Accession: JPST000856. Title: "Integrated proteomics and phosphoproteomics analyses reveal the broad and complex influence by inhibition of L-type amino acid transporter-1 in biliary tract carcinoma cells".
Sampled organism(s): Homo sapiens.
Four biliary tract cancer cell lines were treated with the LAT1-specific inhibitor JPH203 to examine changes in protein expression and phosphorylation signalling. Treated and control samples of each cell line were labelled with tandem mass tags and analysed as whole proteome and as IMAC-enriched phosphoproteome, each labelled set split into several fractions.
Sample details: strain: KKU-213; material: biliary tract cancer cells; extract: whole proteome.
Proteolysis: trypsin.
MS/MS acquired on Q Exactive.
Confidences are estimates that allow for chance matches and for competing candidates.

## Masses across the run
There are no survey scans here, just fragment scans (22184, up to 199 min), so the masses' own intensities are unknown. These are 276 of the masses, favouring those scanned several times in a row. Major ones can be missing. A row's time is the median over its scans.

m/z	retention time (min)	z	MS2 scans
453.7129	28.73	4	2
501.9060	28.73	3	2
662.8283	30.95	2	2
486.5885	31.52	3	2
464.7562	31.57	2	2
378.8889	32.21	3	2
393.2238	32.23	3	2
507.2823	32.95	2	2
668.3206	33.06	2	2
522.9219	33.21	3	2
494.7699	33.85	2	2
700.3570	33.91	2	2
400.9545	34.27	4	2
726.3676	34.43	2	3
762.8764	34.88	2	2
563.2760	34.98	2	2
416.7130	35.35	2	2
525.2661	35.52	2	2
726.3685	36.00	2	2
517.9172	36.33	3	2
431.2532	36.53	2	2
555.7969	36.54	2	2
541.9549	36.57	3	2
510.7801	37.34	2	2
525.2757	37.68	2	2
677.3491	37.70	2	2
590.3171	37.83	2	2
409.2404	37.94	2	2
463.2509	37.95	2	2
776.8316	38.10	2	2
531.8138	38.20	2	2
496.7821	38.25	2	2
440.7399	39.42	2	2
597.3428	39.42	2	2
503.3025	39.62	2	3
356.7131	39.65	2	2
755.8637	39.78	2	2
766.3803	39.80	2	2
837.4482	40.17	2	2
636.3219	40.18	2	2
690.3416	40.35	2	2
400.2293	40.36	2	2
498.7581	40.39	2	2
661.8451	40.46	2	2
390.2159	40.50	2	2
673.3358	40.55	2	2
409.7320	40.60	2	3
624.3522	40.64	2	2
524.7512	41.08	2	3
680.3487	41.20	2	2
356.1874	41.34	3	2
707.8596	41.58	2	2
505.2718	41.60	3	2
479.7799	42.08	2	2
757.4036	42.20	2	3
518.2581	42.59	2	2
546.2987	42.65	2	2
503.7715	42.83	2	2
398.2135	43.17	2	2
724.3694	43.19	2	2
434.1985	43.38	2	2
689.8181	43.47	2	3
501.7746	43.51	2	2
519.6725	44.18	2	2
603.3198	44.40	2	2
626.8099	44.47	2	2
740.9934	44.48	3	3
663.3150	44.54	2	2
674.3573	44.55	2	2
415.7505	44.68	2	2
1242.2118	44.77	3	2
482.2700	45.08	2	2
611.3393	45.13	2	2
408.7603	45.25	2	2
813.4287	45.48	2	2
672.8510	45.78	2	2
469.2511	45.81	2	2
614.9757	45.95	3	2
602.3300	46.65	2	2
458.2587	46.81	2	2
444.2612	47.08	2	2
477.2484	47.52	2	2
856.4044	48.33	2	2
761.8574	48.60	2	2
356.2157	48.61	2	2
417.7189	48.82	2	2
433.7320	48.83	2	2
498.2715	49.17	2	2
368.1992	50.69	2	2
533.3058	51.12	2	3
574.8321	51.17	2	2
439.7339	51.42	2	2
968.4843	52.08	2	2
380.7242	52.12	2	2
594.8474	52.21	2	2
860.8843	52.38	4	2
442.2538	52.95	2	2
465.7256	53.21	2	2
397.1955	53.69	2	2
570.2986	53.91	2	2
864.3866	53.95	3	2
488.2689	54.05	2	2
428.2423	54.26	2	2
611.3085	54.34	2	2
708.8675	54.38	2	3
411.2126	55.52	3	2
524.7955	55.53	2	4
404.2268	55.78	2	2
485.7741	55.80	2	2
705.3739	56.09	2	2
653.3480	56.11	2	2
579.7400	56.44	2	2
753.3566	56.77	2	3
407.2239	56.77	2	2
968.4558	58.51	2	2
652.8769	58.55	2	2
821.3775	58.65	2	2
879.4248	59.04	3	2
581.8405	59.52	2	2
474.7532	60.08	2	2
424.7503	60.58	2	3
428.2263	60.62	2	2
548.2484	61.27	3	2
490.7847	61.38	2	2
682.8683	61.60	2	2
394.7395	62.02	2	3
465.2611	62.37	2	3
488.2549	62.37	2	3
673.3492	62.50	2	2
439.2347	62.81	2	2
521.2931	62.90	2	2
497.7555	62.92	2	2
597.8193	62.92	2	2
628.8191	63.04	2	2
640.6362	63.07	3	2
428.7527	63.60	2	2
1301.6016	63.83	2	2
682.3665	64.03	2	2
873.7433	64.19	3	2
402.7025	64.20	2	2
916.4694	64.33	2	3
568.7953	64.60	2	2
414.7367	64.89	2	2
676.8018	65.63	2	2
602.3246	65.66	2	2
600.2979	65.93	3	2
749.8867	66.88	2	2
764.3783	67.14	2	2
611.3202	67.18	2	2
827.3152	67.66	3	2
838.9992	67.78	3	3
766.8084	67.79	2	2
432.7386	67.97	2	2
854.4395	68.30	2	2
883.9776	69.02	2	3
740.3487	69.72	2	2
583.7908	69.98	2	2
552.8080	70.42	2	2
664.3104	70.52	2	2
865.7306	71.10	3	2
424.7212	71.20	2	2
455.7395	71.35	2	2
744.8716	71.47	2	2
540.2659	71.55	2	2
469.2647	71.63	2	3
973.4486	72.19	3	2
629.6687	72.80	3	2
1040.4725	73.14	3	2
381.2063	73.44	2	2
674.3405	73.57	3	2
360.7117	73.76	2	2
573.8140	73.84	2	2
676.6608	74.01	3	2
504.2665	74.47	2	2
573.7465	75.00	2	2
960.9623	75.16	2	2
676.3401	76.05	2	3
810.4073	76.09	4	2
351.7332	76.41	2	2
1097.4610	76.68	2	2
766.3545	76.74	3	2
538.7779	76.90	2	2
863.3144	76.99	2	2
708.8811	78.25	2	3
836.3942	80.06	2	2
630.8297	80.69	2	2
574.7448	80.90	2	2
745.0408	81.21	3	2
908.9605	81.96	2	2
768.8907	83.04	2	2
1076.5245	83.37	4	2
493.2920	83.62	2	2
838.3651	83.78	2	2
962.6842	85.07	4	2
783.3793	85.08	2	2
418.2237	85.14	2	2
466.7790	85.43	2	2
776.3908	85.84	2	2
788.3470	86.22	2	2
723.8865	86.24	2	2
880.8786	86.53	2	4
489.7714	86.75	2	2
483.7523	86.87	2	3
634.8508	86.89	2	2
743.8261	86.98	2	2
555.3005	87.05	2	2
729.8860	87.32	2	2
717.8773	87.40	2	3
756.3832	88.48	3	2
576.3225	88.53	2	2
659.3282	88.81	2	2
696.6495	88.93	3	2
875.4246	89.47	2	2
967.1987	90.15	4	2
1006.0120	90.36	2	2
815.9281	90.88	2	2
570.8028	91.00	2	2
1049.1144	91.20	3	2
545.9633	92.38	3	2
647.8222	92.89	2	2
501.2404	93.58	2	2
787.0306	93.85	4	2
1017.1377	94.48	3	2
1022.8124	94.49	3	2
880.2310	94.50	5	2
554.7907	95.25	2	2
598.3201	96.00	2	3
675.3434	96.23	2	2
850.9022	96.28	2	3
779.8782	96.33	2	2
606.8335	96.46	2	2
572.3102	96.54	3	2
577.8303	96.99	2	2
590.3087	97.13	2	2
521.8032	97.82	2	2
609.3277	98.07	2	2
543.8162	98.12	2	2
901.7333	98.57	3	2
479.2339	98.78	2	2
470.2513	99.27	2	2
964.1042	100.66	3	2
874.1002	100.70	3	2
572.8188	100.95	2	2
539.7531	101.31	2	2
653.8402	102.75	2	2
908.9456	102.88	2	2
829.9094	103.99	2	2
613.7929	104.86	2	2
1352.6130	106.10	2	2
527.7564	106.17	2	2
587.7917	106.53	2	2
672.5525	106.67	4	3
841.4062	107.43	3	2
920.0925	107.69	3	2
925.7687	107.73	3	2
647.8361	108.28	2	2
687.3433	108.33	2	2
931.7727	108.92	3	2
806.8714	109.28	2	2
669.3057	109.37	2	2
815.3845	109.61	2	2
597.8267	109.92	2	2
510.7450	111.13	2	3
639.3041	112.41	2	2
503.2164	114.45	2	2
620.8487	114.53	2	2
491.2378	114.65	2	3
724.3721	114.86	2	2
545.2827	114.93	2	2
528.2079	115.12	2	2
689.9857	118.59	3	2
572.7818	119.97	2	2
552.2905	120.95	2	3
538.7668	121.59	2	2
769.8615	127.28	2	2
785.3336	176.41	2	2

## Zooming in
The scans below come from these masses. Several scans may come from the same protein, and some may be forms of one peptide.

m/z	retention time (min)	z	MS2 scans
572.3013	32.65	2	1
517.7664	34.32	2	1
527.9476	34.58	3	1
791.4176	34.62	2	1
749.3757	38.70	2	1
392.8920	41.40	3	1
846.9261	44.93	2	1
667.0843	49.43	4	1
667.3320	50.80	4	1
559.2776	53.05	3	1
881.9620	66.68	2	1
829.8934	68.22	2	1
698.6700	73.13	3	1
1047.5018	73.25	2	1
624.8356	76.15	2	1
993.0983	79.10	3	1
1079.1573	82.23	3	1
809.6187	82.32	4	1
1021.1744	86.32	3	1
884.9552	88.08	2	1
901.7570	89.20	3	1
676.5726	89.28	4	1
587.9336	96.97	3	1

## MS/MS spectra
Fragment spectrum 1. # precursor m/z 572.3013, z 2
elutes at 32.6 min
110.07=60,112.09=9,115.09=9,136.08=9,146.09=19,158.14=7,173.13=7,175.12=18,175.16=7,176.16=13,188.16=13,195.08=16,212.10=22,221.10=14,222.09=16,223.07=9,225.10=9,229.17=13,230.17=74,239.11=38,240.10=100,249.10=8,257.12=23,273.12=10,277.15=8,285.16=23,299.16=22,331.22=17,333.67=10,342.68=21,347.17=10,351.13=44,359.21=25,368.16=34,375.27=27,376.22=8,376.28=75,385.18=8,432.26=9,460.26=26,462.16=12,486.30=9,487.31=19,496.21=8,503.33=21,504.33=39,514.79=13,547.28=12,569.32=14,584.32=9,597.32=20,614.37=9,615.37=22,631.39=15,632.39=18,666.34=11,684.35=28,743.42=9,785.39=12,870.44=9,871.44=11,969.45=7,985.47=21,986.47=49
Suggested sequence: (tmt)-ETHSIGRD, probability 98%
Fragment assignments:
110.07=60 immonium H,112.09=9 immonium R-NH3,115.09=9 n/a,136.08=9 n/a,146.09=19 n/a,158.14=7 n/a,173.13=7 n/a,175.12=18 n/a,175.16=7 n/a,176.16=13 n/a,188.16=13 n/a,195.08=16 n/a,212.10=22 n/a,221.10=14 n/a,222.09=16 n/a,223.07=9 n/a,225.10=9 n/a,229.17=13 n/a,230.17=74 intact tag,239.11=38 n/a,240.10=100 n/a,249.10=8 n/a,257.12=23 n/a,273.12=10 y2-NH3,277.15=8 n/a,285.16=23 n/a,299.16=22 n/a,331.22=17 a1,333.67=10 b4-H2O++,342.68=21 b4++,347.17=10 y3,351.13=44 n/a,359.21=25 b1,368.16=34 n/a,375.27=27 n/a,376.22=8 n/a,376.28=75 n/a,385.18=8 n/a,432.26=9 a2,460.26=26 b2,462.16=12 n/a,486.30=9 n/a,487.31=19 n/a,496.21=8 n/a,503.33=21 n/a,504.33=39 n/a,514.79=13 n/a,547.28=12 y5,569.32=14 a3,584.32=9 n/a,597.32=20 b3,614.37=9 n/a,615.37=22 n/a,631.39=15 n/a,632.39=18 n/a,666.34=11 b4-H2O,684.35=28 b4,743.42=9 n/a,785.39=12 y7,870.44=9 n/a,871.44=11 n/a,969.45=7 n/a,985.47=21 n/a,986.47=49 n/a

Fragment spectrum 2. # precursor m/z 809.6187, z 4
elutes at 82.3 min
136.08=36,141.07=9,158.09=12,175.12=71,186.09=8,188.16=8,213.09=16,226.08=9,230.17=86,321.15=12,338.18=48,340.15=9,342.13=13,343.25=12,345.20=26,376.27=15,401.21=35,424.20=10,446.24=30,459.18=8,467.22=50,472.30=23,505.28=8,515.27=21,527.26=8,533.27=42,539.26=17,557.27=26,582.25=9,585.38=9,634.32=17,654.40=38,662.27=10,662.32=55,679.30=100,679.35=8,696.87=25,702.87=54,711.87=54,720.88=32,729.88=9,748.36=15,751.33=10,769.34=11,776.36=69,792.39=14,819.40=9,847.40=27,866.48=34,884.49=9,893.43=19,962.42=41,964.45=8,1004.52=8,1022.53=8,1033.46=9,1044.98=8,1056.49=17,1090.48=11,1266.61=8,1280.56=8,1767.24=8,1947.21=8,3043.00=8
Suggested sequence: (tmt)-DTSENADGQSDENK(tmt)DDYTIPDEYR, probability 99%
Fragment assignments:
136.08=36 immonium Y,141.07=9 n/a,158.09=12 y1-NH3,175.12=71 y1,186.09=8 int. NA,188.16=8 n/a,213.09=16 int. PD,226.08=9 n/a,230.17=86 intact tag,321.15=12 y2-NH3,338.18=48 y2,340.15=9 y5++,342.13=13 int. PDE,343.25=12 n/a,345.20=26 b1,376.27=15 n/a,401.21=35 n/a,424.20=10 n/a,446.24=30 b2,459.18=8 n/a,467.22=50 y3,472.30=23 n/a,505.28=8 a3,515.27=21 b3-H2O,527.26=8 n/a,533.27=42 b3,539.26=17 n/a,557.27=26 n/a,582.25=9 y4,585.38=9 n/a,634.32=17 a4,654.40=38 n/a,662.27=10 y5-NH3,662.32=55 b4,679.30=100 y5,679.35=8 n/a,696.87=25 n/a,702.87=54 n/a,711.87=54 n/a,720.88=32 n/a,729.88=9 n/a,748.36=15 a5,751.33=10 n/a,769.34=11 n/a,776.36=69 b5,792.39=14 y6,819.40=9 a6,847.40=27 b6,866.48=34 n/a,884.49=9 n/a,893.43=19 y7,962.42=41 b7,964.45=8 n/a,1004.52=8 n/a,1022.53=8 n/a,1033.46=9 n/a,1044.98=8 y15++,1056.49=17 y8,1090.48=11 b16++,1266.61=8 n/a,1280.56=8 n/a,1767.24=8 n/a,1947.21=8 n/a,3043.00=8 n/a

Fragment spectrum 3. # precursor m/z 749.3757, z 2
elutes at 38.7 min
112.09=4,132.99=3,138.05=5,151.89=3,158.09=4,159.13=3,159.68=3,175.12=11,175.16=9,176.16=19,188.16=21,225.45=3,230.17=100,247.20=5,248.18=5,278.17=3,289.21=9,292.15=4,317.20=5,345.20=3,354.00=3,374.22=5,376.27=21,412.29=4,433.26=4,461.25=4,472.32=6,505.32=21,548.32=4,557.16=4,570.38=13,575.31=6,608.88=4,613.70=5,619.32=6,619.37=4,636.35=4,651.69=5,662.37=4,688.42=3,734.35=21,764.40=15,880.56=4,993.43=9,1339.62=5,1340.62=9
Suggested sequence: (tmt)-SGSGTDGSDEK(tmt), probability 99%
Fragment assignments:
112.09=4 n/a,132.99=3 n/a,138.05=5 n/a,151.89=3 n/a,158.09=4 n/a,159.13=3 n/a,159.68=3 n/a,175.12=11 n/a,175.16=9 n/a,176.16=19 n/a,188.16=21 n/a,225.45=3 n/a,230.17=100 intact tag,247.20=5 n/a,248.18=5 n/a,278.17=3 n/a,289.21=9 a1,292.15=4 n/a,317.20=5 b1,345.20=3 n/a,354.00=3 n/a,374.22=5 b2,376.27=21 y1,412.29=4 n/a,433.26=4 a3,461.25=4 b3,472.32=6 n/a,505.32=21 y2,548.32=4 n/a,557.16=4 n/a,570.38=13 n/a,575.31=6 n/a,608.88=4 n/a,613.70=5 n/a,619.32=6 b5,619.37=4 n/a,636.35=4 n/a,651.69=5 n/a,662.37=4 n/a,688.42=3 n/a,734.35=21 b6,764.40=15 y5,880.56=4 n/a,993.43=9 b9,1339.62=5 n/a,1340.62=9 n/a

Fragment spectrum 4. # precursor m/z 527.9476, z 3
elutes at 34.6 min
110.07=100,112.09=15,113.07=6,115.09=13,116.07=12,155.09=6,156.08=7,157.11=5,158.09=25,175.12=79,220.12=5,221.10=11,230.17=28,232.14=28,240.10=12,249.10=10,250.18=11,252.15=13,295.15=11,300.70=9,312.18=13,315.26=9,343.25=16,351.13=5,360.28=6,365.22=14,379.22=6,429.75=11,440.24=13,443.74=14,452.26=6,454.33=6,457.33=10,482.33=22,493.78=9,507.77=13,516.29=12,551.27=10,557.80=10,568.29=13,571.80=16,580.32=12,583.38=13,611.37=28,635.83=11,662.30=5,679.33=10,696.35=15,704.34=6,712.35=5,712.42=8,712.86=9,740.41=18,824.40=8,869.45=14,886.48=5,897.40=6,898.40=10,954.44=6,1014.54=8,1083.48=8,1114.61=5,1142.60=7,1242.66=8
Suggested sequence: (tmt)-LREEEQQQHR, probability 99%
Fragment assignments:
110.07=100 immonium H,112.09=15 immonium R-NH3,113.07=6 n/a,115.09=13 n/a,116.07=12 n/a,155.09=6 n/a,156.08=7 n/a,157.11=5 y1-H2O,158.09=25 y1-NH3,175.12=79 y1,220.12=5 n/a,221.10=11 n/a,230.17=28 intact tag,232.14=28 n/a,240.10=12 n/a,249.10=10 n/a,250.18=11 b2++,252.15=13 n/a,295.15=11 y2-NH3,300.70=9 n/a,312.18=13 y2,315.26=9 a1,343.25=16 b1,351.13=5 n/a,360.28=6 n/a,365.22=14 n/a,379.22=6 b4++,429.75=11 n/a,440.24=13 y3,443.74=14 b5++,452.26=6 n/a,454.33=6 n/a,457.33=10 n/a,482.33=22 b2-NH3,493.78=9 n/a,507.77=13 b6++,516.29=12 n/a,551.27=10 y4-NH3,557.80=10 n/a,568.29=13 y4,571.80=16 b7++,580.32=12 n/a,583.38=13 n/a,611.37=28 b3-NH3,635.83=11 b8++,662.30=5 n/a,679.33=10 y5-NH3,696.35=15 y5,704.34=6 n/a,712.35=5 n/a,712.42=8 n/a,712.86=9 n/a,740.41=18 b4-NH3,824.40=8 n/a,869.45=14 b5-NH3,886.48=5 b5,897.40=6 n/a,898.40=10 n/a,954.44=6 y7,1014.54=8 b6,1083.48=8 y8,1114.61=5 a7,1142.60=7 b7,1242.66=8 n/a

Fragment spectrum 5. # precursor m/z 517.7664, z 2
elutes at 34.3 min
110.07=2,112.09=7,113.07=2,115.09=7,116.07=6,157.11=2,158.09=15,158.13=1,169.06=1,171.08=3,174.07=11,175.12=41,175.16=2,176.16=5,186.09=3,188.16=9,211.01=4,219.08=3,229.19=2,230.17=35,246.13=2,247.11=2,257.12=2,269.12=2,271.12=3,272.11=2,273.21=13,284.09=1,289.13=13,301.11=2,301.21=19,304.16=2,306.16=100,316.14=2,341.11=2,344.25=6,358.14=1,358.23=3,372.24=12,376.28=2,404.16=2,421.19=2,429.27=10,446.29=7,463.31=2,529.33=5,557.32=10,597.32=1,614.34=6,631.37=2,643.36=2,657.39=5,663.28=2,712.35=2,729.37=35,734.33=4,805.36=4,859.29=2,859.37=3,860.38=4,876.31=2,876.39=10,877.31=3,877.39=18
Suggested sequence: (tmt)-AAGQGDMR, probability 99%
Fragment assignments:
110.07=2 n/a,112.09=7 immonium R-NH3,113.07=2 n/a,115.09=7 n/a,116.07=6 n/a,157.11=2 y1-H2O,158.09=15 y1-NH3,158.13=1 n/a,169.06=1 n/a,171.08=3 n/a,174.07=11 n/a,175.12=41 y1,175.16=2 n/a,176.16=5 n/a,186.09=3 int. GQ,188.16=9 n/a,211.01=4 n/a,219.08=3 n/a,229.19=2 n/a,230.17=35 intact tag,246.13=2 n/a,247.11=2 n/a,257.12=2 int. AGQ,269.12=2 n/a,271.12=3 n/a,272.11=2 n/a,273.21=13 a1,284.09=1 n/a,289.13=13 y2-NH3,301.11=2 int. QGD,301.21=19 b1,304.16=2 n/a,306.16=100 y2,316.14=2 n/a,341.11=2 n/a,344.25=6 a2,358.14=1 int. GQGD,358.23=3 n/a,372.24=12 b2,376.28=2 n/a,404.16=2 y3-NH3,421.19=2 y3,429.27=10 b3,446.29=7 n/a,463.31=2 n/a,529.33=5 a4,557.32=10 b4,597.32=1 b5-NH3,614.34=6 b5,631.37=2 n/a,643.36=2 n/a,657.39=5 n/a,663.28=2 y6,712.35=2 b6-NH3,729.37=35 b6,734.33=4 y7,805.36=4 n/a,859.29=2 n/a,859.37=3 n/a,860.38=4 n/a,876.31=2 n/a,876.39=10 n/a,877.31=3 n/a,877.39=18 n/a

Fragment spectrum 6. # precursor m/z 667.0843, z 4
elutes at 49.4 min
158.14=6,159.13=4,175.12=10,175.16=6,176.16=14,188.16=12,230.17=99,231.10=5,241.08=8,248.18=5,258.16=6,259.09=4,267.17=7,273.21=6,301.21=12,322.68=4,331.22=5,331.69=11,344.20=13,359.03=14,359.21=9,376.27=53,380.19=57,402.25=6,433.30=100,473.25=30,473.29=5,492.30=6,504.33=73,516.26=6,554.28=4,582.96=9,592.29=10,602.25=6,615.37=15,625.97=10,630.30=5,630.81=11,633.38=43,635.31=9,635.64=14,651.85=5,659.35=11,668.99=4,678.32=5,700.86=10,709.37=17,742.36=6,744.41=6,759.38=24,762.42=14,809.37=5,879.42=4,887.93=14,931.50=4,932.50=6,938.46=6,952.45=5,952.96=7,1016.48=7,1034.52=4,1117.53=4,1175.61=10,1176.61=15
Suggested sequence: (tmt)-EREDGK(tmt)EDEGGNEEEAGK(tmt), probability 99%
Fragment assignments:
158.14=6 n/a,159.13=4 n/a,175.12=10 n/a,175.16=6 n/a,176.16=14 n/a,188.16=12 n/a,230.17=99 intact tag,231.10=5 int. EE-CO,241.08=8 int. EE-H2O,248.18=5 n/a,258.16=6 b2++,259.09=4 int. EE,267.17=7 n/a,273.21=6 n/a,301.21=12 n/a,322.68=4 b3++,331.22=5 a1,331.69=11 n/a,344.20=13 n/a,359.03=14 n/a,359.21=9 b1,376.27=53 y1,380.19=57 b4++,402.25=6 n/a,433.30=100 y2,473.25=30 b8+++,473.29=5 n/a,492.30=6 n/a,504.33=73 y3,516.26=6 b9+++,554.28=4 b11+++,582.96=9 n/a,592.29=10 b12+++,602.25=6 n/a,615.37=15 y4-H2O,625.97=10 n/a,630.30=5 n/a,630.81=11 n/a,633.38=43 y4,635.31=9 b13+++,635.64=14 b13+++ M+1,651.85=5 b7++,659.35=11 int. EDGK(tmt),668.99=4 n/a,678.32=5 b14+++,700.86=10 b8-NH3++,709.37=17 b8++,742.36=6 b4-NH3,744.41=6 y5-H2O,759.38=24 b4,762.42=14 y5,809.37=5 n/a,879.42=4 b12-NH3++,887.93=14 b12++,931.50=4 n/a,932.50=6 n/a,938.46=6 n/a,952.45=5 b13++,952.96=7 b13++ M+1,1016.48=7 n/a,1034.52=4 n/a,1117.53=4 n/a,1175.61=10 n/a,1176.61=15 n/a

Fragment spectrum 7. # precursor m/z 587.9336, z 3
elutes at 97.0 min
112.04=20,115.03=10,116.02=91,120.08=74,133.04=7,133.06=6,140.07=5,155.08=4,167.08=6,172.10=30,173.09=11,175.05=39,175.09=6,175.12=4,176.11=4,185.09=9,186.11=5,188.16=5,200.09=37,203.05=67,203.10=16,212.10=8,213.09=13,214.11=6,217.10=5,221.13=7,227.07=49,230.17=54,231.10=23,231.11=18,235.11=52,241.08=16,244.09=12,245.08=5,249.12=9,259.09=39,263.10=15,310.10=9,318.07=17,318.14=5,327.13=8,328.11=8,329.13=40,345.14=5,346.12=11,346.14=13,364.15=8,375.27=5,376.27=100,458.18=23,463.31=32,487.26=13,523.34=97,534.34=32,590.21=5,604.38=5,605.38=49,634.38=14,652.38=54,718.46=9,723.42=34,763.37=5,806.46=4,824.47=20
Suggested sequence: (ac)-C(cam)DFTEDQTAEFK(tmt), probability 99%
Fragment assignments:
112.04=20 n/a,115.03=10 n/a,116.02=91 n/a,120.08=74 immonium F,133.04=7 immonium C(cam),133.06=6 n/a,140.07=5 n/a,155.08=4 n/a,167.08=6 n/a,172.10=30 n/a,173.09=11 n/a,175.05=39 a1,175.09=6 n/a,175.12=4 n/a,176.11=4 n/a,185.09=9 n/a,186.11=5 n/a,188.16=5 n/a,200.09=37 n/a,203.05=67 b1,203.10=16 n/a,212.10=8 n/a,213.09=13 n/a,214.11=6 n/a,217.10=5 n/a,221.13=7 n/a,227.07=49 n/a,230.17=54 intact tag,231.10=23 n/a,231.11=18 n/a,235.11=52 n/a,241.08=16 n/a,244.09=12 n/a,245.08=5 n/a,249.12=9 n/a,259.09=39 n/a,263.10=15 n/a,310.10=9 n/a,318.07=17 b2,318.14=5 n/a,327.13=8 int. DQT-H2O,328.11=8 n/a,329.13=40 n/a,345.14=5 int. DQT,346.12=11 n/a,346.14=13 n/a,364.15=8 int. DFT,375.27=5 n/a,376.27=100 y1,458.18=23 n/a,463.31=32 n/a,487.26=13 n/a,523.34=97 y2,534.34=32 n/a,590.21=5 n/a,604.38=5 n/a,605.38=49 n/a,634.38=14 y3-H2O,652.38=54 y3,718.46=9 n/a,723.42=34 y4,763.37=5 n/a,806.46=4 y5-H2O,824.47=20 y5

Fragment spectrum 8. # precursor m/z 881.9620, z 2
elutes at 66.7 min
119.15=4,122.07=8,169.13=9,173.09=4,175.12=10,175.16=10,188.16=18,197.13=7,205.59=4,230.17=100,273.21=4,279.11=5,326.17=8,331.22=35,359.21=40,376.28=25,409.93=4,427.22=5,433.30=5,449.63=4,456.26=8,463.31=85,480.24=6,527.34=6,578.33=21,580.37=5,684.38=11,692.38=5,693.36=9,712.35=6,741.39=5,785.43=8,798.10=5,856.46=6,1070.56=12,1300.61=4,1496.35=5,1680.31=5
Suggested sequence: (tmt)-EPVETAVDN(deam)N(deam)SK(tmt), probability 98%
Fragment assignments:
119.15=4 n/a,122.07=8 n/a,169.13=9 int. PV-CO,173.09=4 int. TA,175.12=10 n/a,175.16=10 n/a,188.16=18 n/a,197.13=7 int. PV,205.59=4 n/a,230.17=100 intact tag,273.21=4 n/a,279.11=5 n/a,326.17=8 int. PVE,331.22=35 a1,359.21=40 b1,376.28=25 y1,409.93=4 n/a,427.22=5 int. PVET,433.30=5 n/a,449.63=4 n/a,456.26=8 b2,463.31=85 y2,480.24=6 n/a,527.34=6 a3,578.33=21 y3,580.37=5 n/a,684.38=11 b4,692.38=5 n/a,693.36=9 y4,712.35=6 n/a,741.39=5 n/a,785.43=8 b5,798.10=5 n/a,856.46=6 b6,1070.56=12 b8,1300.61=4 b10,1496.35=5 n/a,1680.31=5 n/a

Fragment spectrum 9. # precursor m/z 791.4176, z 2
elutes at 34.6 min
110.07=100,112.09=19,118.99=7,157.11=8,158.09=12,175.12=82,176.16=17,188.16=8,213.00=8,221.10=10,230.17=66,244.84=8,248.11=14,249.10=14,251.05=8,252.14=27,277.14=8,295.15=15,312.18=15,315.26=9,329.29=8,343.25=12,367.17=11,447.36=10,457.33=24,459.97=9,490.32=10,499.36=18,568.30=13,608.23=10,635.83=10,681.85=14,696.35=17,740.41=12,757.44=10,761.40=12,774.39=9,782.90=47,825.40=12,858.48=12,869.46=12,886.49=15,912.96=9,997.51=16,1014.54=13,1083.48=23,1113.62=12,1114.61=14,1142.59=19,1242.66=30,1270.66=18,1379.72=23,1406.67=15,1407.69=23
Same neutral mass as scan 4, at another charge and at about the same time. The peaks in common include scan 4's b6, b7, b8++, y1, y2, y4, y5 and y8.
Suggested sequence: (tmt)-LREEEQQQHR, probability 99%
Fragment assignments:
110.07=100 immonium H,112.09=19 immonium R-NH3,118.99=7 n/a,157.11=8 y1-H2O,158.09=12 y1-NH3,175.12=82 y1,176.16=17 n/a,188.16=8 n/a,213.00=8 n/a,221.10=10 n/a,230.17=66 intact tag,244.84=8 n/a,248.11=14 n/a,249.10=14 n/a,251.05=8 n/a,252.14=27 n/a,277.14=8 n/a,295.15=15 y2-NH3,312.18=15 y2,315.26=9 a1,329.29=8 n/a,343.25=12 b1,367.17=11 n/a,447.36=10 n/a,457.33=24 n/a,459.97=9 n/a,490.32=10 n/a,499.36=18 b2,568.30=13 y4,608.23=10 n/a,635.83=10 b8++,681.85=14 n/a,696.35=17 y5,740.41=12 b4-NH3,757.44=10 b4,761.40=12 n/a,774.39=9 n/a,782.90=47 parent-NH3++,825.40=12 y6,858.48=12 a5,869.46=12 b5-NH3,886.49=15 b5,912.96=9 n/a,997.51=16 b6-NH3,1014.54=13 b6,1083.48=23 y8,1113.62=12 n/a,1114.61=14 a7,1142.59=19 b7,1242.66=30 a8,1270.66=18 b8,1379.72=23 a9,1406.67=15 n/a,1407.69=23 b9

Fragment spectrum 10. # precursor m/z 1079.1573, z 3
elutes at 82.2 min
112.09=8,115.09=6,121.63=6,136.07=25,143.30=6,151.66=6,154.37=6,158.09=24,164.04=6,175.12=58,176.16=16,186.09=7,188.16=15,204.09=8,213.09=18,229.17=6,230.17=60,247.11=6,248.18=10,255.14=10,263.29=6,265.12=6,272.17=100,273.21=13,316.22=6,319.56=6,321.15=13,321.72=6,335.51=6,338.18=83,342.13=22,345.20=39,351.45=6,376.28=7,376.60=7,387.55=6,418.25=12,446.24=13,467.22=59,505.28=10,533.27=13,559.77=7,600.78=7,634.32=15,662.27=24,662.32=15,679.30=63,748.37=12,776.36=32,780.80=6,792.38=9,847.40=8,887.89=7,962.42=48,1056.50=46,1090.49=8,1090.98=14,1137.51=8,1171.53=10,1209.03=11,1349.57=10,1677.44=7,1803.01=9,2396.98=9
Same neutral mass as scan 2, in a different charge state and at about the same time. Shared peaks include scan 2's b7, b16++, y1, y2, y3, y5, y6 and y8.
Suggested sequence: (tmt)-DTSENADGQSDENK(tmt)DDYTIPDEYR, probability 99%
Fragment assignments:
112.09=8 immonium R-NH3,115.09=6 n/a,121.63=6 n/a,136.07=25 immonium Y,143.30=6 n/a,151.66=6 n/a,154.37=6 n/a,158.09=24 y1-NH3,164.04=6 n/a,175.12=58 y1,176.16=16 n/a,186.09=7 int. NA,188.16=15 n/a,204.09=8 n/a,213.09=18 int. PD,229.17=6 n/a,230.17=60 intact tag,247.11=6 int. YT-H2O,248.18=10 n/a,255.14=10 n/a,263.29=6 n/a,265.12=6 int. YT,272.17=100 n/a,273.21=13 n/a,316.22=6 n/a,319.56=6 n/a,321.15=13 y2-NH3,321.72=6 n/a,335.51=6 n/a,338.18=83 y2,342.13=22 int. PDE,345.20=39 b1,351.45=6 n/a,376.28=7 n/a,376.60=7 n/a,387.55=6 n/a,418.25=12 a2,446.24=13 b2,467.22=59 y3,505.28=10 a3,533.27=13 b3,559.77=7 n/a,600.78=7 n/a,634.32=15 a4,662.27=24 y5-NH3,662.32=15 b4,679.30=63 y5,748.37=12 a5,776.36=32 b5,780.80=6 n/a,792.38=9 y6,847.40=8 b6,887.89=7 n/a,962.42=48 b7,1056.50=46 y8,1090.49=8 b16++,1090.98=14 b16++ M+1,1137.51=8 y17++,1171.53=10 y9,1209.03=11 n/a,1349.57=10 b11,1677.44=7 n/a,1803.01=9 n/a,2396.98=9 n/a

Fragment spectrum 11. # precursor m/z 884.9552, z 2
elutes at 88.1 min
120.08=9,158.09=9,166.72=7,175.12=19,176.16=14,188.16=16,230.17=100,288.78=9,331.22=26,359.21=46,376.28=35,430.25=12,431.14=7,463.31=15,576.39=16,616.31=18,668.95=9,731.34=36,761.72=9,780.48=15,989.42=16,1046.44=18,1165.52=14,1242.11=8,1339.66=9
Suggested sequence: (tmt)-EAGEDEEGFLSK(tmt), probability 99%
Fragment assignments:
120.08=9 immonium F,158.09=9 n/a,166.72=7 n/a,175.12=19 n/a,176.16=14 n/a,188.16=16 n/a,230.17=100 intact tag,288.78=9 n/a,331.22=26 a1,359.21=46 b1,376.28=35 y1,430.25=12 b2,431.14=7 int. GEDE,463.31=15 y2,576.39=16 y3,616.31=18 b4,668.95=9 n/a,731.34=36 b5,761.72=9 n/a,780.48=15 y5,989.42=16 b7,1046.44=18 b8,1165.52=14 n/a,1242.11=8 n/a,1339.66=9 y10

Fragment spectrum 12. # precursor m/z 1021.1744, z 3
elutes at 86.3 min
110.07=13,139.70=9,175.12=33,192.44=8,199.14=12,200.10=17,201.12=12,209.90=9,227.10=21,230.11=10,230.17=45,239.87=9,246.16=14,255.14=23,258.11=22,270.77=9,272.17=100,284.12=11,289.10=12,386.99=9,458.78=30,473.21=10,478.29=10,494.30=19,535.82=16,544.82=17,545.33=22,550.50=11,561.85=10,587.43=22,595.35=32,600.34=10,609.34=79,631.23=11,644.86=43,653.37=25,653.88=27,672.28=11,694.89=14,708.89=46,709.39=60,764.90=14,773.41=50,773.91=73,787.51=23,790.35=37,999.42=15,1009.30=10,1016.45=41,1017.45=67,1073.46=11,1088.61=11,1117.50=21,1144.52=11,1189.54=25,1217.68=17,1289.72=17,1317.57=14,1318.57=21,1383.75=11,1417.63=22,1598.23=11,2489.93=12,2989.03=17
Suggested sequence: (tmt)-K(tmt)AEEATEAQ(deam)EVVEATPEGAC(cam)TEPR, probability 80% / other, probability 20%
Fragment assignments:
110.07=13 n/a,139.70=9 n/a,175.12=33 y1,192.44=8 n/a,199.14=12 int. VV,200.10=17 n/a,201.12=12 n/a,209.90=9 n/a,227.10=21 int. PE,230.11=10 n/a,230.17=45 intact tag,239.87=9 n/a,246.16=14 n/a,255.14=23 y2-NH3,258.11=22 int. EGA,270.77=9 n/a,272.17=100 y2,284.12=11 int. PEG,289.10=12 int. GAC(cam),386.99=9 n/a,458.78=30 b4++,473.21=10 n/a,478.29=10 n/a,494.30=19 b5++,535.82=16 b6-H2O++,544.82=17 b6++,545.33=22 b6++ M+1,550.50=11 n/a,561.85=10 n/a,587.43=22 b1,595.35=32 n/a,600.34=10 b7-H2O++,609.34=79 b7++,631.23=11 n/a,644.86=43 b8++,653.37=25 n/a,653.88=27 n/a,672.28=11 n/a,694.89=14 n/a,708.89=46 n/a,709.39=60 b9++,764.90=14 b10-H2O++,773.41=50 n/a,773.91=73 b10++,787.51=23 b3,790.35=37 y7,999.42=15 y9-NH3,1009.30=10 n/a,1016.45=41 y9,1017.45=67 n/a,1073.46=11 n/a,1088.61=11 n/a,1117.50=21 y10,1144.52=11 n/a,1189.54=25 n/a,1217.68=17 b7,1289.72=17 n/a,1317.57=14 y12,1318.57=21 y12 M+1,1383.75=11 n/a,1417.63=22 n/a,1598.23=11 n/a,2489.93=12 n/a,2989.03=17 n/a

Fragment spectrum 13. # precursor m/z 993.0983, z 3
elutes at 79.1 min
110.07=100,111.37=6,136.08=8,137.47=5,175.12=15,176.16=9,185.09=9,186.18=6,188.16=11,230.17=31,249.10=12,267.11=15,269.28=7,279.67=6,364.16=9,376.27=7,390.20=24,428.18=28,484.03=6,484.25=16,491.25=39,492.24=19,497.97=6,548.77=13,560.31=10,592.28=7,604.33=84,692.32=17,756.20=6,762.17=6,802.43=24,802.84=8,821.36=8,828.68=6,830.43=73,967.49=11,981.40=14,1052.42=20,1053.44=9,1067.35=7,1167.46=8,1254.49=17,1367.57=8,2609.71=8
Suggested sequence: (tmt)-C(cam)TLPEHESPSQDISDAC(cam)EAESTER, probability 90%
Fragment assignments:
110.07=100 immonium H,111.37=6 n/a,136.08=8 n/a,137.47=5 n/a,175.12=15 y1,176.16=9 n/a,185.09=9 int. SP,186.18=6 n/a,188.16=11 n/a,230.17=31 intact tag,249.10=12 int. EH-H2O,267.11=15 int. EH,269.28=7 n/a,279.67=6 n/a,364.16=9 int. PEH,376.27=7 n/a,390.20=24 b1,428.18=28 int. PSQD,484.03=6 n/a,484.25=16 b6++,491.25=39 b2,492.24=19 y4,497.97=6 n/a,548.77=13 b7++,560.31=10 n/a,592.28=7 b8++,604.33=84 b3,692.32=17 y6,756.20=6 n/a,762.17=6 n/a,802.43=24 a5,802.84=8 n/a,821.36=8 y7,828.68=6 n/a,830.43=73 b5,967.49=11 b6,981.40=14 y8,1052.42=20 y9,1053.44=9 n/a,1067.35=7 n/a,1167.46=8 y10,1254.49=17 y11,1367.57=8 y12,2609.71=8 n/a

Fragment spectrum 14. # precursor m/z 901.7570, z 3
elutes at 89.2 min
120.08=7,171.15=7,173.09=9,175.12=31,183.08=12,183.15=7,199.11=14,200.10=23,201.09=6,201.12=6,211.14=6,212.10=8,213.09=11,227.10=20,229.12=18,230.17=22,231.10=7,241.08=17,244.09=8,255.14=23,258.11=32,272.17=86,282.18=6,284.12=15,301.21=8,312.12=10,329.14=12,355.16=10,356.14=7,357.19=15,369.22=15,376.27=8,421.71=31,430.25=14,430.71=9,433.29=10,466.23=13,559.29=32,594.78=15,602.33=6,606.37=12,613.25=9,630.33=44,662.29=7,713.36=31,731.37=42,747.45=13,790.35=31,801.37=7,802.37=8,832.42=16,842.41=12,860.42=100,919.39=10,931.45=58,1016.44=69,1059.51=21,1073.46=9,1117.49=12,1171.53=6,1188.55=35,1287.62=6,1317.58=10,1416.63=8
Suggested sequence: (tmt)-AEEATEAQEVVEATPEGAC(cam)TEPR, probability 99%
Fragment assignments:
120.08=7 n/a,171.15=7 n/a,173.09=9 int. AT,175.12=31 y1,183.08=12 int. EA-H2O,183.15=7 n/a,199.11=14 int. TP,200.10=23 int. AQ,201.09=6 int. EA,201.12=6 int. EV-CO,211.14=6 n/a,212.10=8 n/a,213.09=11 int. TE-H2O,227.10=20 int. PE,229.12=18 int. EV,230.17=22 intact tag,231.10=7 int. TE,241.08=17 n/a,244.09=8 n/a,255.14=23 y2-NH3,258.11=32 int. QE,272.17=86 y2,282.18=6 n/a,284.12=15 int. PEG,301.21=8 b1,312.12=10 n/a,329.14=12 int. EAQ,355.16=10 int. PEGA,356.14=7 n/a,357.19=15 n/a,369.22=15 n/a,376.27=8 n/a,421.71=31 n/a,430.25=14 b2,430.71=9 n/a,433.29=10 n/a,466.23=13 n/a,559.29=32 b3,594.78=15 n/a,602.33=6 a4,606.37=12 n/a,613.25=9 n/a,630.33=44 b4,662.29=7 y5,713.36=31 b5-H2O,731.37=42 b5,747.45=13 n/a,790.35=31 y7,801.37=7 n/a,802.37=8 n/a,832.42=16 a6,842.41=12 b6-H2O,860.42=100 b6,919.39=10 y8,931.45=58 b7,1016.44=69 y9,1059.51=21 b8,1073.46=9 n/a,1117.49=12 y10,1171.53=6 b9-NH3,1188.55=35 b9,1287.62=6 b10,1317.58=10 y12,1416.63=8 y13

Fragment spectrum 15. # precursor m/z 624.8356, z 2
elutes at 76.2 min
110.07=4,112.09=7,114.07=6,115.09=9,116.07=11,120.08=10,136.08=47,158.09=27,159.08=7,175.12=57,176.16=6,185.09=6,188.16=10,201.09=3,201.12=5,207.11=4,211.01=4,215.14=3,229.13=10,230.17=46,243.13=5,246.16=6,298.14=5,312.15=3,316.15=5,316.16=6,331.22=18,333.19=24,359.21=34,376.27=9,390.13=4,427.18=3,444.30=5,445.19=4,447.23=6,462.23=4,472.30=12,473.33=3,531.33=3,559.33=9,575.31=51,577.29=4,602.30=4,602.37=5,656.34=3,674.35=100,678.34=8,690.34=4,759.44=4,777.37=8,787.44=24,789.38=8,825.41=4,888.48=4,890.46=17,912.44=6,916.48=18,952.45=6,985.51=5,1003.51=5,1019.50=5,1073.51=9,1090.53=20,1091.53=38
Suggested sequence: (tmt)-ELSDLESAR, probability 99%
Fragment assignments:
110.07=4 n/a,112.09=7 immonium R-NH3,114.07=6 n/a,115.09=9 n/a,116.07=11 n/a,120.08=10 n/a,136.08=47 n/a,158.09=27 y1-NH3,159.08=7 int. SA,175.12=57 y1,176.16=6 n/a,185.09=6 n/a,188.16=10 n/a,201.09=3 n/a,201.12=5 int. LS,207.11=4 n/a,211.01=4 n/a,215.14=3 int. LE-CO,229.13=10 y2-NH3,230.17=46 intact tag,243.13=5 int. LE,246.16=6 y2,298.14=5 int. LSD-H2O,312.15=3 n/a,316.15=5 int. LSD,316.16=6 y3-NH3,331.22=18 a1,333.19=24 y3,359.21=34 b1,376.27=9 n/a,390.13=4 n/a,427.18=3 n/a,444.30=5 a2,445.19=4 int. SDLE,447.23=6 n/a,462.23=4 y4,472.30=12 b2,473.33=3 n/a,531.33=3 a3,559.33=9 b3,575.31=51 y5,577.29=4 n/a,602.30=4 n/a,602.37=5 n/a,656.34=3 b4-H2O,674.35=100 b4,678.34=8 n/a,690.34=4 y6,759.44=4 a5,777.37=8 y7,787.44=24 b5,789.38=8 n/a,825.41=4 n/a,888.48=4 a6,890.46=17 y8,912.44=6 n/a,916.48=18 b6,952.45=6 n/a,985.51=5 b7-H2O,1003.51=5 b7,1019.50=5 n/a,1073.51=9 n/a,1090.53=20 n/a,1091.53=38 n/a

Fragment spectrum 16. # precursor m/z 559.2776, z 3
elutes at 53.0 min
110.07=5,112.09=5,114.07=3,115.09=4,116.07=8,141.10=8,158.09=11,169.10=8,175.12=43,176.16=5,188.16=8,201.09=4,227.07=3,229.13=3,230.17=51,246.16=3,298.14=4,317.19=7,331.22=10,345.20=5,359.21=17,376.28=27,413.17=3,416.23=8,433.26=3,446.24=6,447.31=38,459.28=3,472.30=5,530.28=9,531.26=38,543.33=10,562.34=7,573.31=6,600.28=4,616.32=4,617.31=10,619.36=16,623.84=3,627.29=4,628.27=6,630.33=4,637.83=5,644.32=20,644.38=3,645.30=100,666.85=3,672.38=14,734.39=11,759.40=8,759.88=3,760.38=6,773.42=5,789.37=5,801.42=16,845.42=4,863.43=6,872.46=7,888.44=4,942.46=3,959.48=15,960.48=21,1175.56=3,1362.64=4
Suggested sequence: (tmt)-EGN(deam)NPAEN(deam)GDAK(tmt), probability 75% / (tmt)-EGNN(deam)PAEN(deam)GDAK(tmt), probability 20%
Same sequence; the site is what is uncertain.
Fragment assignments, taking the likeliest candidate:
110.07=5 n/a,112.09=5 n/a,114.07=3 n/a,115.09=4 n/a,116.07=8 n/a,141.10=8 int. PA-CO,158.09=11 n/a,169.10=8 int. PA,175.12=43 n/a,176.16=5 n/a,188.16=8 n/a,201.09=4 int. AE,227.07=3 n/a,229.13=3 n/a,230.17=51 intact tag,246.16=3 n/a,298.14=4 int. PAE,317.19=7 n/a,331.22=10 a1,345.20=5 n/a,359.21=17 b1,376.28=27 y1,413.17=3 int. PAEN(deam),416.23=8 b2,433.26=3 n/a,446.24=6 n/a,447.31=38 y2,459.28=3 n/a,472.30=5 n/a,530.28=9 n/a,531.26=38 b3,543.33=10 n/a,562.34=7 y3,573.31=6 n/a,600.28=4 n/a,616.32=4 n/a,617.31=10 a4,619.36=16 y4,623.84=3 n/a,627.29=4 b4-H2O,628.27=6 b4-NH3,630.33=4 n/a,637.83=5 n/a,644.32=20 n/a,644.38=3 n/a,645.30=100 b4,666.85=3 n/a,672.38=14 n/a,734.39=11 y5,759.40=8 n/a,759.88=3 n/a,760.38=6 n/a,773.42=5 n/a,789.37=5 n/a,801.42=16 n/a,845.42=4 y6-H2O,863.43=6 y6,872.46=7 n/a,888.44=4 n/a,942.46=3 n/a,959.48=15 n/a,960.48=21 n/a,1175.56=3 n/a,1362.64=4 n/a

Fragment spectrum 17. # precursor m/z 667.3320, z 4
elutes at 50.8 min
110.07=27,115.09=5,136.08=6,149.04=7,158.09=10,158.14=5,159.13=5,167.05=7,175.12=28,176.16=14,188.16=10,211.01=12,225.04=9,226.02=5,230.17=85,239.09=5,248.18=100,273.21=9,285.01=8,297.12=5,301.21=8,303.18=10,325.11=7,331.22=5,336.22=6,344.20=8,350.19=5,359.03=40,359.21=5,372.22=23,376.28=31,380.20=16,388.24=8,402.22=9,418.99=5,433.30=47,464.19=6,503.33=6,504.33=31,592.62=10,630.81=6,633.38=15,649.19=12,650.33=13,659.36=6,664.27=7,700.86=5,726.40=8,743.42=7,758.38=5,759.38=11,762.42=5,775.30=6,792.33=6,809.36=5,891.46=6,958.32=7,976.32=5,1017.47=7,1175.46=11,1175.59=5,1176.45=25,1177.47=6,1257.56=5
Against scan 6, this peptide measures about 0.99 Da heavier. The peaks in common include scan 6's b1, b4, b4++, y1, y2, y3, y4 and y5. Shifted by that mass, divided by the ion's charge: that scan's b12+++ to 592.62.
Suggested sequence: (tmt)-EREDGK(tmt)EDEGGN(deam)EEEAGK(tmt), probability 75% / other, probability 25%
Fragment assignments:
110.07=27 n/a,115.09=5 n/a,136.08=6 n/a,149.04=7 n/a,158.09=10 n/a,158.14=5 n/a,159.13=5 n/a,167.05=7 n/a,175.12=28 n/a,176.16=14 n/a,188.16=10 n/a,211.01=12 n/a,225.04=9 n/a,226.02=5 n/a,230.17=85 intact tag,239.09=5 n/a,248.18=100 n/a,273.21=9 n/a,285.01=8 n/a,297.12=5 n/a,301.21=8 n/a,303.18=10 n/a,325.11=7 n/a,331.22=5 a1,336.22=6 n/a,344.20=8 n/a,350.19=5 n/a,359.03=40 n/a,359.21=5 b1,372.22=23 n/a,376.28=31 y1,380.20=16 b4++,388.24=8 n/a,402.22=9 n/a,418.99=5 n/a,433.30=47 y2,464.19=6 n/a,503.33=6 n/a,504.33=31 y3,592.62=10 b12+++,630.81=6 n/a,633.38=15 y4,649.19=12 n/a,650.33=13 n/a,659.36=6 int. EDGK(tmt),664.27=7 n/a,700.86=5 b8-NH3++,726.40=8 n/a,743.42=7 n/a,758.38=5 n/a,759.38=11 b4,762.42=5 y5,775.30=6 n/a,792.33=6 n/a,809.36=5 n/a,891.46=6 y6,958.32=7 n/a,976.32=5 n/a,1017.47=7 b14++,1175.46=11 n/a,1175.59=5 n/a,1176.45=25 n/a,1177.47=6 n/a,1257.56=5 n/a

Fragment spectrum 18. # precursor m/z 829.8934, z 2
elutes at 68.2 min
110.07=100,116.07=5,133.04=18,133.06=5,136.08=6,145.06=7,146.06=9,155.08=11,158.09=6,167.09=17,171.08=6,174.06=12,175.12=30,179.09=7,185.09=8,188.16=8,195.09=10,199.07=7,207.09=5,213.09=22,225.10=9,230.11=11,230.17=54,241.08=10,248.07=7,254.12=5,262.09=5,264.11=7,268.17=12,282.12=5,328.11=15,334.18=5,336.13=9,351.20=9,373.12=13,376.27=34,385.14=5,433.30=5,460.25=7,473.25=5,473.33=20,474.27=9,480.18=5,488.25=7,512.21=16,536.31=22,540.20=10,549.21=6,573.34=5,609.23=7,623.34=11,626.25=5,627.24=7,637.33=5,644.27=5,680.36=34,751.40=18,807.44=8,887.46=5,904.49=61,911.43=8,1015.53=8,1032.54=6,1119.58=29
Suggested sequence: (ac)-SESGHSQPGLYGIER, probability 99%
Fragment assignments:
110.07=100 immonium H,116.07=5 n/a,133.04=18 n/a,133.06=5 n/a,136.08=6 immonium Y,145.06=7 n/a,146.06=9 n/a,155.08=11 n/a,158.09=6 y1-NH3,167.09=17 n/a,171.08=6 n/a,174.06=12 n/a,175.12=30 y1,179.09=7 n/a,185.09=8 n/a,188.16=8 n/a,195.09=10 n/a,199.07=7 n/a,207.09=5 n/a,213.09=22 n/a,225.10=9 n/a,230.11=11 n/a,230.17=54 n/a,241.08=10 b2-H2O,248.07=7 n/a,254.12=5 n/a,262.09=5 n/a,264.11=7 int. SGH-H2O,268.17=12 int. PGL,282.12=5 int. SGH,328.11=15 b3-H2O,334.18=5 int. GLY,336.13=9 n/a,351.20=9 n/a,373.12=13 n/a,376.27=34 n/a,385.14=5 b4-H2O,433.30=5 n/a,460.25=7 n/a,473.25=5 n/a,473.33=20 n/a,474.27=9 y4,480.18=5 n/a,488.25=7 int. PGLYG,512.21=16 a5,536.31=22 n/a,540.20=10 b5,549.21=6 n/a,573.34=5 n/a,609.23=7 b6-H2O,623.34=11 n/a,626.25=5 n/a,627.24=7 b6,637.33=5 y5,644.27=5 n/a,680.36=34 n/a,751.40=18 n/a,807.44=8 y7,887.46=5 y8-NH3,904.49=61 y8,911.43=8 n/a,1015.53=8 y9-NH3,1032.54=6 y9,1119.58=29 y10

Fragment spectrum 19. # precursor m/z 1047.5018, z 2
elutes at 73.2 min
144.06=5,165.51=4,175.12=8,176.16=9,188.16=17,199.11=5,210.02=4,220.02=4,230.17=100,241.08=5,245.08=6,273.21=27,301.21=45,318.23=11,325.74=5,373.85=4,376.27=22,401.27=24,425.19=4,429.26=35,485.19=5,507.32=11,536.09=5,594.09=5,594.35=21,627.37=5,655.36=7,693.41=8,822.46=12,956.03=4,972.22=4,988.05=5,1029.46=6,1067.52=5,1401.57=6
Suggested sequence: (tmt)-AQPEEEDEDEVSMK(tmt), probability 99%
Fragment assignments:
144.06=5 n/a,165.51=4 n/a,175.12=8 n/a,176.16=9 n/a,188.16=17 n/a,199.11=5 n/a,210.02=4 n/a,220.02=4 n/a,230.17=100 intact tag,241.08=5 n/a,245.08=6 int. ED,273.21=27 a1,301.21=45 b1,318.23=11 n/a,325.74=5 n/a,373.85=4 n/a,376.27=22 y1,401.27=24 a2,425.19=4 n/a,429.26=35 b2,485.19=5 int. PEEE,507.32=11 y2,536.09=5 n/a,594.09=5 n/a,594.35=21 y3,627.37=5 a4,655.36=7 b4,693.41=8 y4,822.46=12 y5,956.03=4 n/a,972.22=4 n/a,988.05=5 n/a,1029.46=6 n/a,1067.52=5 n/a,1401.57=6 b10

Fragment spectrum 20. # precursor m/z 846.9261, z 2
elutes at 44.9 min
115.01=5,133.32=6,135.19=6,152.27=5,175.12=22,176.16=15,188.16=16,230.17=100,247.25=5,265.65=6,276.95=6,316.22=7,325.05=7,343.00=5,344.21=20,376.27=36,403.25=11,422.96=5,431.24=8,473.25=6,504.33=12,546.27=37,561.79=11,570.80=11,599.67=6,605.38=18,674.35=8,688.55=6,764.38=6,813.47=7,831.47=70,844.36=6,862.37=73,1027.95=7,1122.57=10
Suggested sequence: (tmt)-NSDGGSDPETQK(tmt), probability 99%
Fragment assignments:
115.01=5 n/a,133.32=6 n/a,135.19=6 n/a,152.27=5 n/a,175.12=22 n/a,176.16=15 n/a,188.16=16 n/a,230.17=100 intact tag,247.25=5 n/a,265.65=6 n/a,276.95=6 n/a,316.22=7 a1,325.05=7 n/a,343.00=5 n/a,344.21=20 b1,376.27=36 y1,403.25=11 a2,422.96=5 n/a,431.24=8 b2,473.25=6 n/a,504.33=12 y2,546.27=37 b3,561.79=11 n/a,570.80=11 n/a,599.67=6 n/a,605.38=18 y3,674.35=8 n/a,688.55=6 n/a,764.38=6 n/a,813.47=7 y5-H2O,831.47=70 y5,844.36=6 b7-H2O,862.37=73 b7,1027.95=7 n/a,1122.57=10 n/a

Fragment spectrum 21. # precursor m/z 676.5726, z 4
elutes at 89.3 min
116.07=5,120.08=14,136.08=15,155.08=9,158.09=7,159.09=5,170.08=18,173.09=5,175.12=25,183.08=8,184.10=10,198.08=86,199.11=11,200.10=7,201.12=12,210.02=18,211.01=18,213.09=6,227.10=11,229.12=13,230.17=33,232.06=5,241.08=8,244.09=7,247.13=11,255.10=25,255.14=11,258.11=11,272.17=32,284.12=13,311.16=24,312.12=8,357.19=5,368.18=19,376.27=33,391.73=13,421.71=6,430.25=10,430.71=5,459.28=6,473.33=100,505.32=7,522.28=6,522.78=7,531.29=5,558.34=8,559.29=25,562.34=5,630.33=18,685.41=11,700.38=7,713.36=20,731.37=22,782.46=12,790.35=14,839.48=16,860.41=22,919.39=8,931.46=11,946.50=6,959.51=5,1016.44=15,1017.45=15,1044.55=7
The same neutral mass as scan 14, in a different charge state and at about the same time. The peaks in common include scan 14's b5, b6, b7, y1, y2, y7, y8 and y9.
Suggested sequence: (tmt)-AEEATEAQEVVEATPEGAC(cam)TEPR, probability 99%
Fragment assignments:
116.07=5 n/a,120.08=14 n/a,136.08=15 n/a,155.08=9 n/a,158.09=7 y1-NH3,159.09=5 n/a,170.08=18 n/a,173.09=5 n/a,175.12=25 y1,183.08=8 n/a,184.10=10 n/a,198.08=86 n/a,199.11=11 n/a,200.10=7 n/a,201.12=12 n/a,210.02=18 n/a,211.01=18 n/a,213.09=6 n/a,227.10=11 n/a,229.12=13 n/a,230.17=33 intact tag,232.06=5 n/a,241.08=8 n/a,244.09=7 n/a,247.13=11 n/a,255.10=25 n/a,255.14=11 y2-NH3,258.11=11 int. EGA,272.17=32 y2,284.12=13 int. PEG,311.16=24 n/a,312.12=8 n/a,357.19=5 n/a,368.18=19 n/a,376.27=33 n/a,391.73=13 n/a,421.71=6 n/a,430.25=10 b2,430.71=5 n/a,459.28=6 n/a,473.33=100 n/a,505.32=7 n/a,522.28=6 n/a,522.78=7 n/a,531.29=5 a3,558.34=8 n/a,559.29=25 b3,562.34=5 n/a,630.33=18 b4,685.41=11 n/a,700.38=7 n/a,713.36=20 b5-H2O,731.37=22 b5,782.46=12 n/a,790.35=14 y7,839.48=16 n/a,860.41=22 b6,919.39=8 y8,931.46=11 b7,946.50=6 n/a,959.51=5 n/a,1016.44=15 y9,1017.45=15 y9 M+1,1044.55=7 n/a

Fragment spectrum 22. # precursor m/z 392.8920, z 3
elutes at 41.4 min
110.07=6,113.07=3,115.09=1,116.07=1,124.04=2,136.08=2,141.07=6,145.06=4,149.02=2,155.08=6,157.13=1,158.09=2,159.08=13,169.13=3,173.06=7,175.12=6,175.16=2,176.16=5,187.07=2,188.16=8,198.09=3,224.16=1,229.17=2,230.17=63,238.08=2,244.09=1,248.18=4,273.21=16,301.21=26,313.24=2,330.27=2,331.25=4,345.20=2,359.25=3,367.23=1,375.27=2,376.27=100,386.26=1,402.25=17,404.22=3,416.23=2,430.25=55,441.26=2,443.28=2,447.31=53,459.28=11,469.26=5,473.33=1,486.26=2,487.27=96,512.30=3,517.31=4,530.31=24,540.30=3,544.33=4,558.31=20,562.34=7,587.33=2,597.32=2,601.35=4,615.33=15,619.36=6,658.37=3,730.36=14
Suggested sequence: (tmt)-AEGAGDAK(tmt), probability 99%
Fragment assignments:
110.07=6 n/a,113.07=3 n/a,115.09=1 n/a,116.07=1 n/a,124.04=2 n/a,136.08=2 n/a,141.07=6 n/a,145.06=4 int. GD-CO,149.02=2 n/a,155.08=6 n/a,157.13=1 n/a,158.09=2 n/a,159.08=13 int. EG-CO,169.13=3 n/a,173.06=7 int. GD,175.12=6 n/a,175.16=2 n/a,176.16=5 n/a,187.07=2 int. EG,188.16=8 n/a,198.09=3 n/a,224.16=1 y2++,229.17=2 n/a,230.17=63 intact tag,238.08=2 n/a,244.09=1 int. AGD,248.18=4 n/a,273.21=16 a1,301.21=26 b1,313.24=2 n/a,330.27=2 n/a,331.25=4 n/a,345.20=2 n/a,359.25=3 y1-NH3,367.23=1 n/a,375.27=2 n/a,376.27=100 y1,386.26=1 n/a,402.25=17 a2,404.22=3 n/a,416.23=2 n/a,430.25=55 b2,441.26=2 n/a,443.28=2 n/a,447.31=53 y2,459.28=11 a3,469.26=5 b3-H2O,473.33=1 n/a,486.26=2 n/a,487.27=96 b3,512.30=3 n/a,517.31=4 n/a,530.31=24 a4,540.30=3 b4-H2O,544.33=4 y3-H2O,558.31=20 b4,562.34=7 y3,587.33=2 a5,597.32=2 b5-H2O,601.35=4 y4-H2O,615.33=15 b5,619.36=6 y4,658.37=3 n/a,730.36=14 b6

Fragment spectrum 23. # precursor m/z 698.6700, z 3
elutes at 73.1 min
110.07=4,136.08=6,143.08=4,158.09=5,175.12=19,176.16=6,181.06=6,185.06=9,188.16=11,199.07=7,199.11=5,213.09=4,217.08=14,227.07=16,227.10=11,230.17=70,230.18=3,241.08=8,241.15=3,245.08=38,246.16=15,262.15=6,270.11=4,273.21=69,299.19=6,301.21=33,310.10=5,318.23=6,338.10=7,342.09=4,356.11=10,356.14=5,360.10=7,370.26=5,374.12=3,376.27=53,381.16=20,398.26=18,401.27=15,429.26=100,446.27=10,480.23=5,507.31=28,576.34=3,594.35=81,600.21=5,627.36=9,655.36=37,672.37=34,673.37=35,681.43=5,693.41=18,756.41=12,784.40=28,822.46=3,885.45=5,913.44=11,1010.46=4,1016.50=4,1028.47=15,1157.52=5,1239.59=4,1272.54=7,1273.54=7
Same neutral mass as scan 19, in a different charge state and at about the same time. The peaks in common include scan 19's b1, b2, b4, y1, y2, y3, y4 and y5.
Suggested sequence: (tmt)-AQPEEEDEDEVSMK(tmt), probability 99%
Fragment assignments:
110.07=4 n/a,136.08=6 n/a,143.08=4 n/a,158.09=5 n/a,175.12=19 n/a,176.16=6 n/a,181.06=6 n/a,185.06=9 n/a,188.16=11 n/a,199.07=7 n/a,199.11=5 int. PE-CO,213.09=4 n/a,217.08=14 int. ED-CO,227.07=16 int. ED-H2O,227.10=11 int. PE,230.17=70 intact tag,230.18=3 n/a,241.08=8 n/a,241.15=3 n/a,245.08=38 int. ED,246.16=15 n/a,262.15=6 n/a,270.11=4 n/a,273.21=69 a1,299.19=6 n/a,301.21=33 b1,310.10=5 n/a,318.23=6 n/a,338.10=7 n/a,342.09=4 int. DED-H2O,356.11=10 int. EED-H2O,356.14=5 int. PEE,360.10=7 int. DED,370.26=5 n/a,374.12=3 int. EED,376.27=53 y1,381.16=20 n/a,398.26=18 n/a,401.27=15 a2,429.26=100 b2,446.27=10 n/a,480.23=5 n/a,507.31=28 y2,576.34=3 y3-H2O,594.35=81 y3,600.21=5 int. PEEED,627.36=9 a4,655.36=37 b4,672.37=34 n/a,673.37=35 n/a,681.43=5 n/a,693.41=18 y4,756.41=12 a5,784.40=28 b5,822.46=3 y5,885.45=5 a6,913.44=11 b6,1010.46=4 b7-H2O,1016.50=4 n/a,1028.47=15 b7,1157.52=5 b8,1239.59=4 n/a,1272.54=7 b9,1273.54=7 b9 M+1

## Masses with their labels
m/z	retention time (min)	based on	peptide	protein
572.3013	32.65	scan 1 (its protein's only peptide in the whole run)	(tmt)-ETHSIGRD	C11orf54 (rests on one peptide)
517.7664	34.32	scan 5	(tmt)-AAGQGDMR	HMGN5
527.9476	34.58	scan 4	(tmt)-LREEEQQQHR	LEMD3
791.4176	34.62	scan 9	(tmt)-LREEEQQQHR	LEMD3
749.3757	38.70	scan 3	(tmt)-SGSGTDGSDEK(tmt)	YTHDC1
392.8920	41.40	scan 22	(tmt)-AEGAGDAK(tmt)	HMGN2
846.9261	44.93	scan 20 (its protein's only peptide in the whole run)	(tmt)-NSDGGSDPETQK(tmt)	WBP4 (rests on one peptide)
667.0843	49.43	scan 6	(tmt)-EREDGK(tmt)EDEGGNEEEAGK(tmt)	HMGN5
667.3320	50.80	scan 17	(tmt)-EREDGK(tmt)EDEGGN(deam)EEEAGK(tmt) (uncertain)	HMGN5, if the peptide is right
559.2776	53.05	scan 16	(tmt)-EGN(deam)NPAEN(deam)GDAK(tmt) (site uncertain)	HMGN2
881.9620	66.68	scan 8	(tmt)-EPVETAVDN(deam)N(deam)SK(tmt)	CIAPIN1
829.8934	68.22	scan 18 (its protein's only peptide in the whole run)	(ac)-SESGHSQPGLYGIER	SMG9 (rests on one peptide)
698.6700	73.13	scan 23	(tmt)-AQPEEEDEDEVSMK(tmt)	FKBP15
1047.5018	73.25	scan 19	(tmt)-AQPEEEDEDEVSMK(tmt)	FKBP15
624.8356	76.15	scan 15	(tmt)-ELSDLESAR	CAD
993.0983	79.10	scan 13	(tmt)-C(cam)TLPEHESPSQDISDAC(cam)EAESTER	LRRFIP1
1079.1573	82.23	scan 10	(tmt)-DTSENADGQSDENK(tmt)DDYTIPDEYR	MATR3
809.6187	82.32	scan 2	(tmt)-DTSENADGQSDENK(tmt)DDYTIPDEYR	MATR3
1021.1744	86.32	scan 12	(tmt)-K(tmt)AEEATEAQ(deam)EVVEATPEGAC(cam)TEPR (uncertain)	SURF6, if the peptide is right
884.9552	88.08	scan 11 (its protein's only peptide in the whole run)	(tmt)-EAGEDEEGFLSK(tmt)	DNAJA3 (rests on one peptide)
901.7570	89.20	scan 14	(tmt)-AEEATEAQEVVEATPEGAC(cam)TEPR	SURF6
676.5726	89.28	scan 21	(tmt)-AEEATEAQEVVEATPEGAC(cam)TEPR	SURF6
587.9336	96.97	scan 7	(ac)-C(cam)DFTEDQTAEFK(tmt)	MYL6

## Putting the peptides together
- Scans 5 and 6: 2 peptides of High mobility group nucleosome-binding domain-containing protein 5 (HMGN5, P82970). These scans cover residues 6-13 and 234-251 of its 282 residues. Scan 17 may belong here too.
- Scans 16 and 22: 2 peptides of Non-histone chromosomal protein HMG-17 (HMGN2, P05204). These scans cover residues 65-76 and 83-90 of its 90 residues.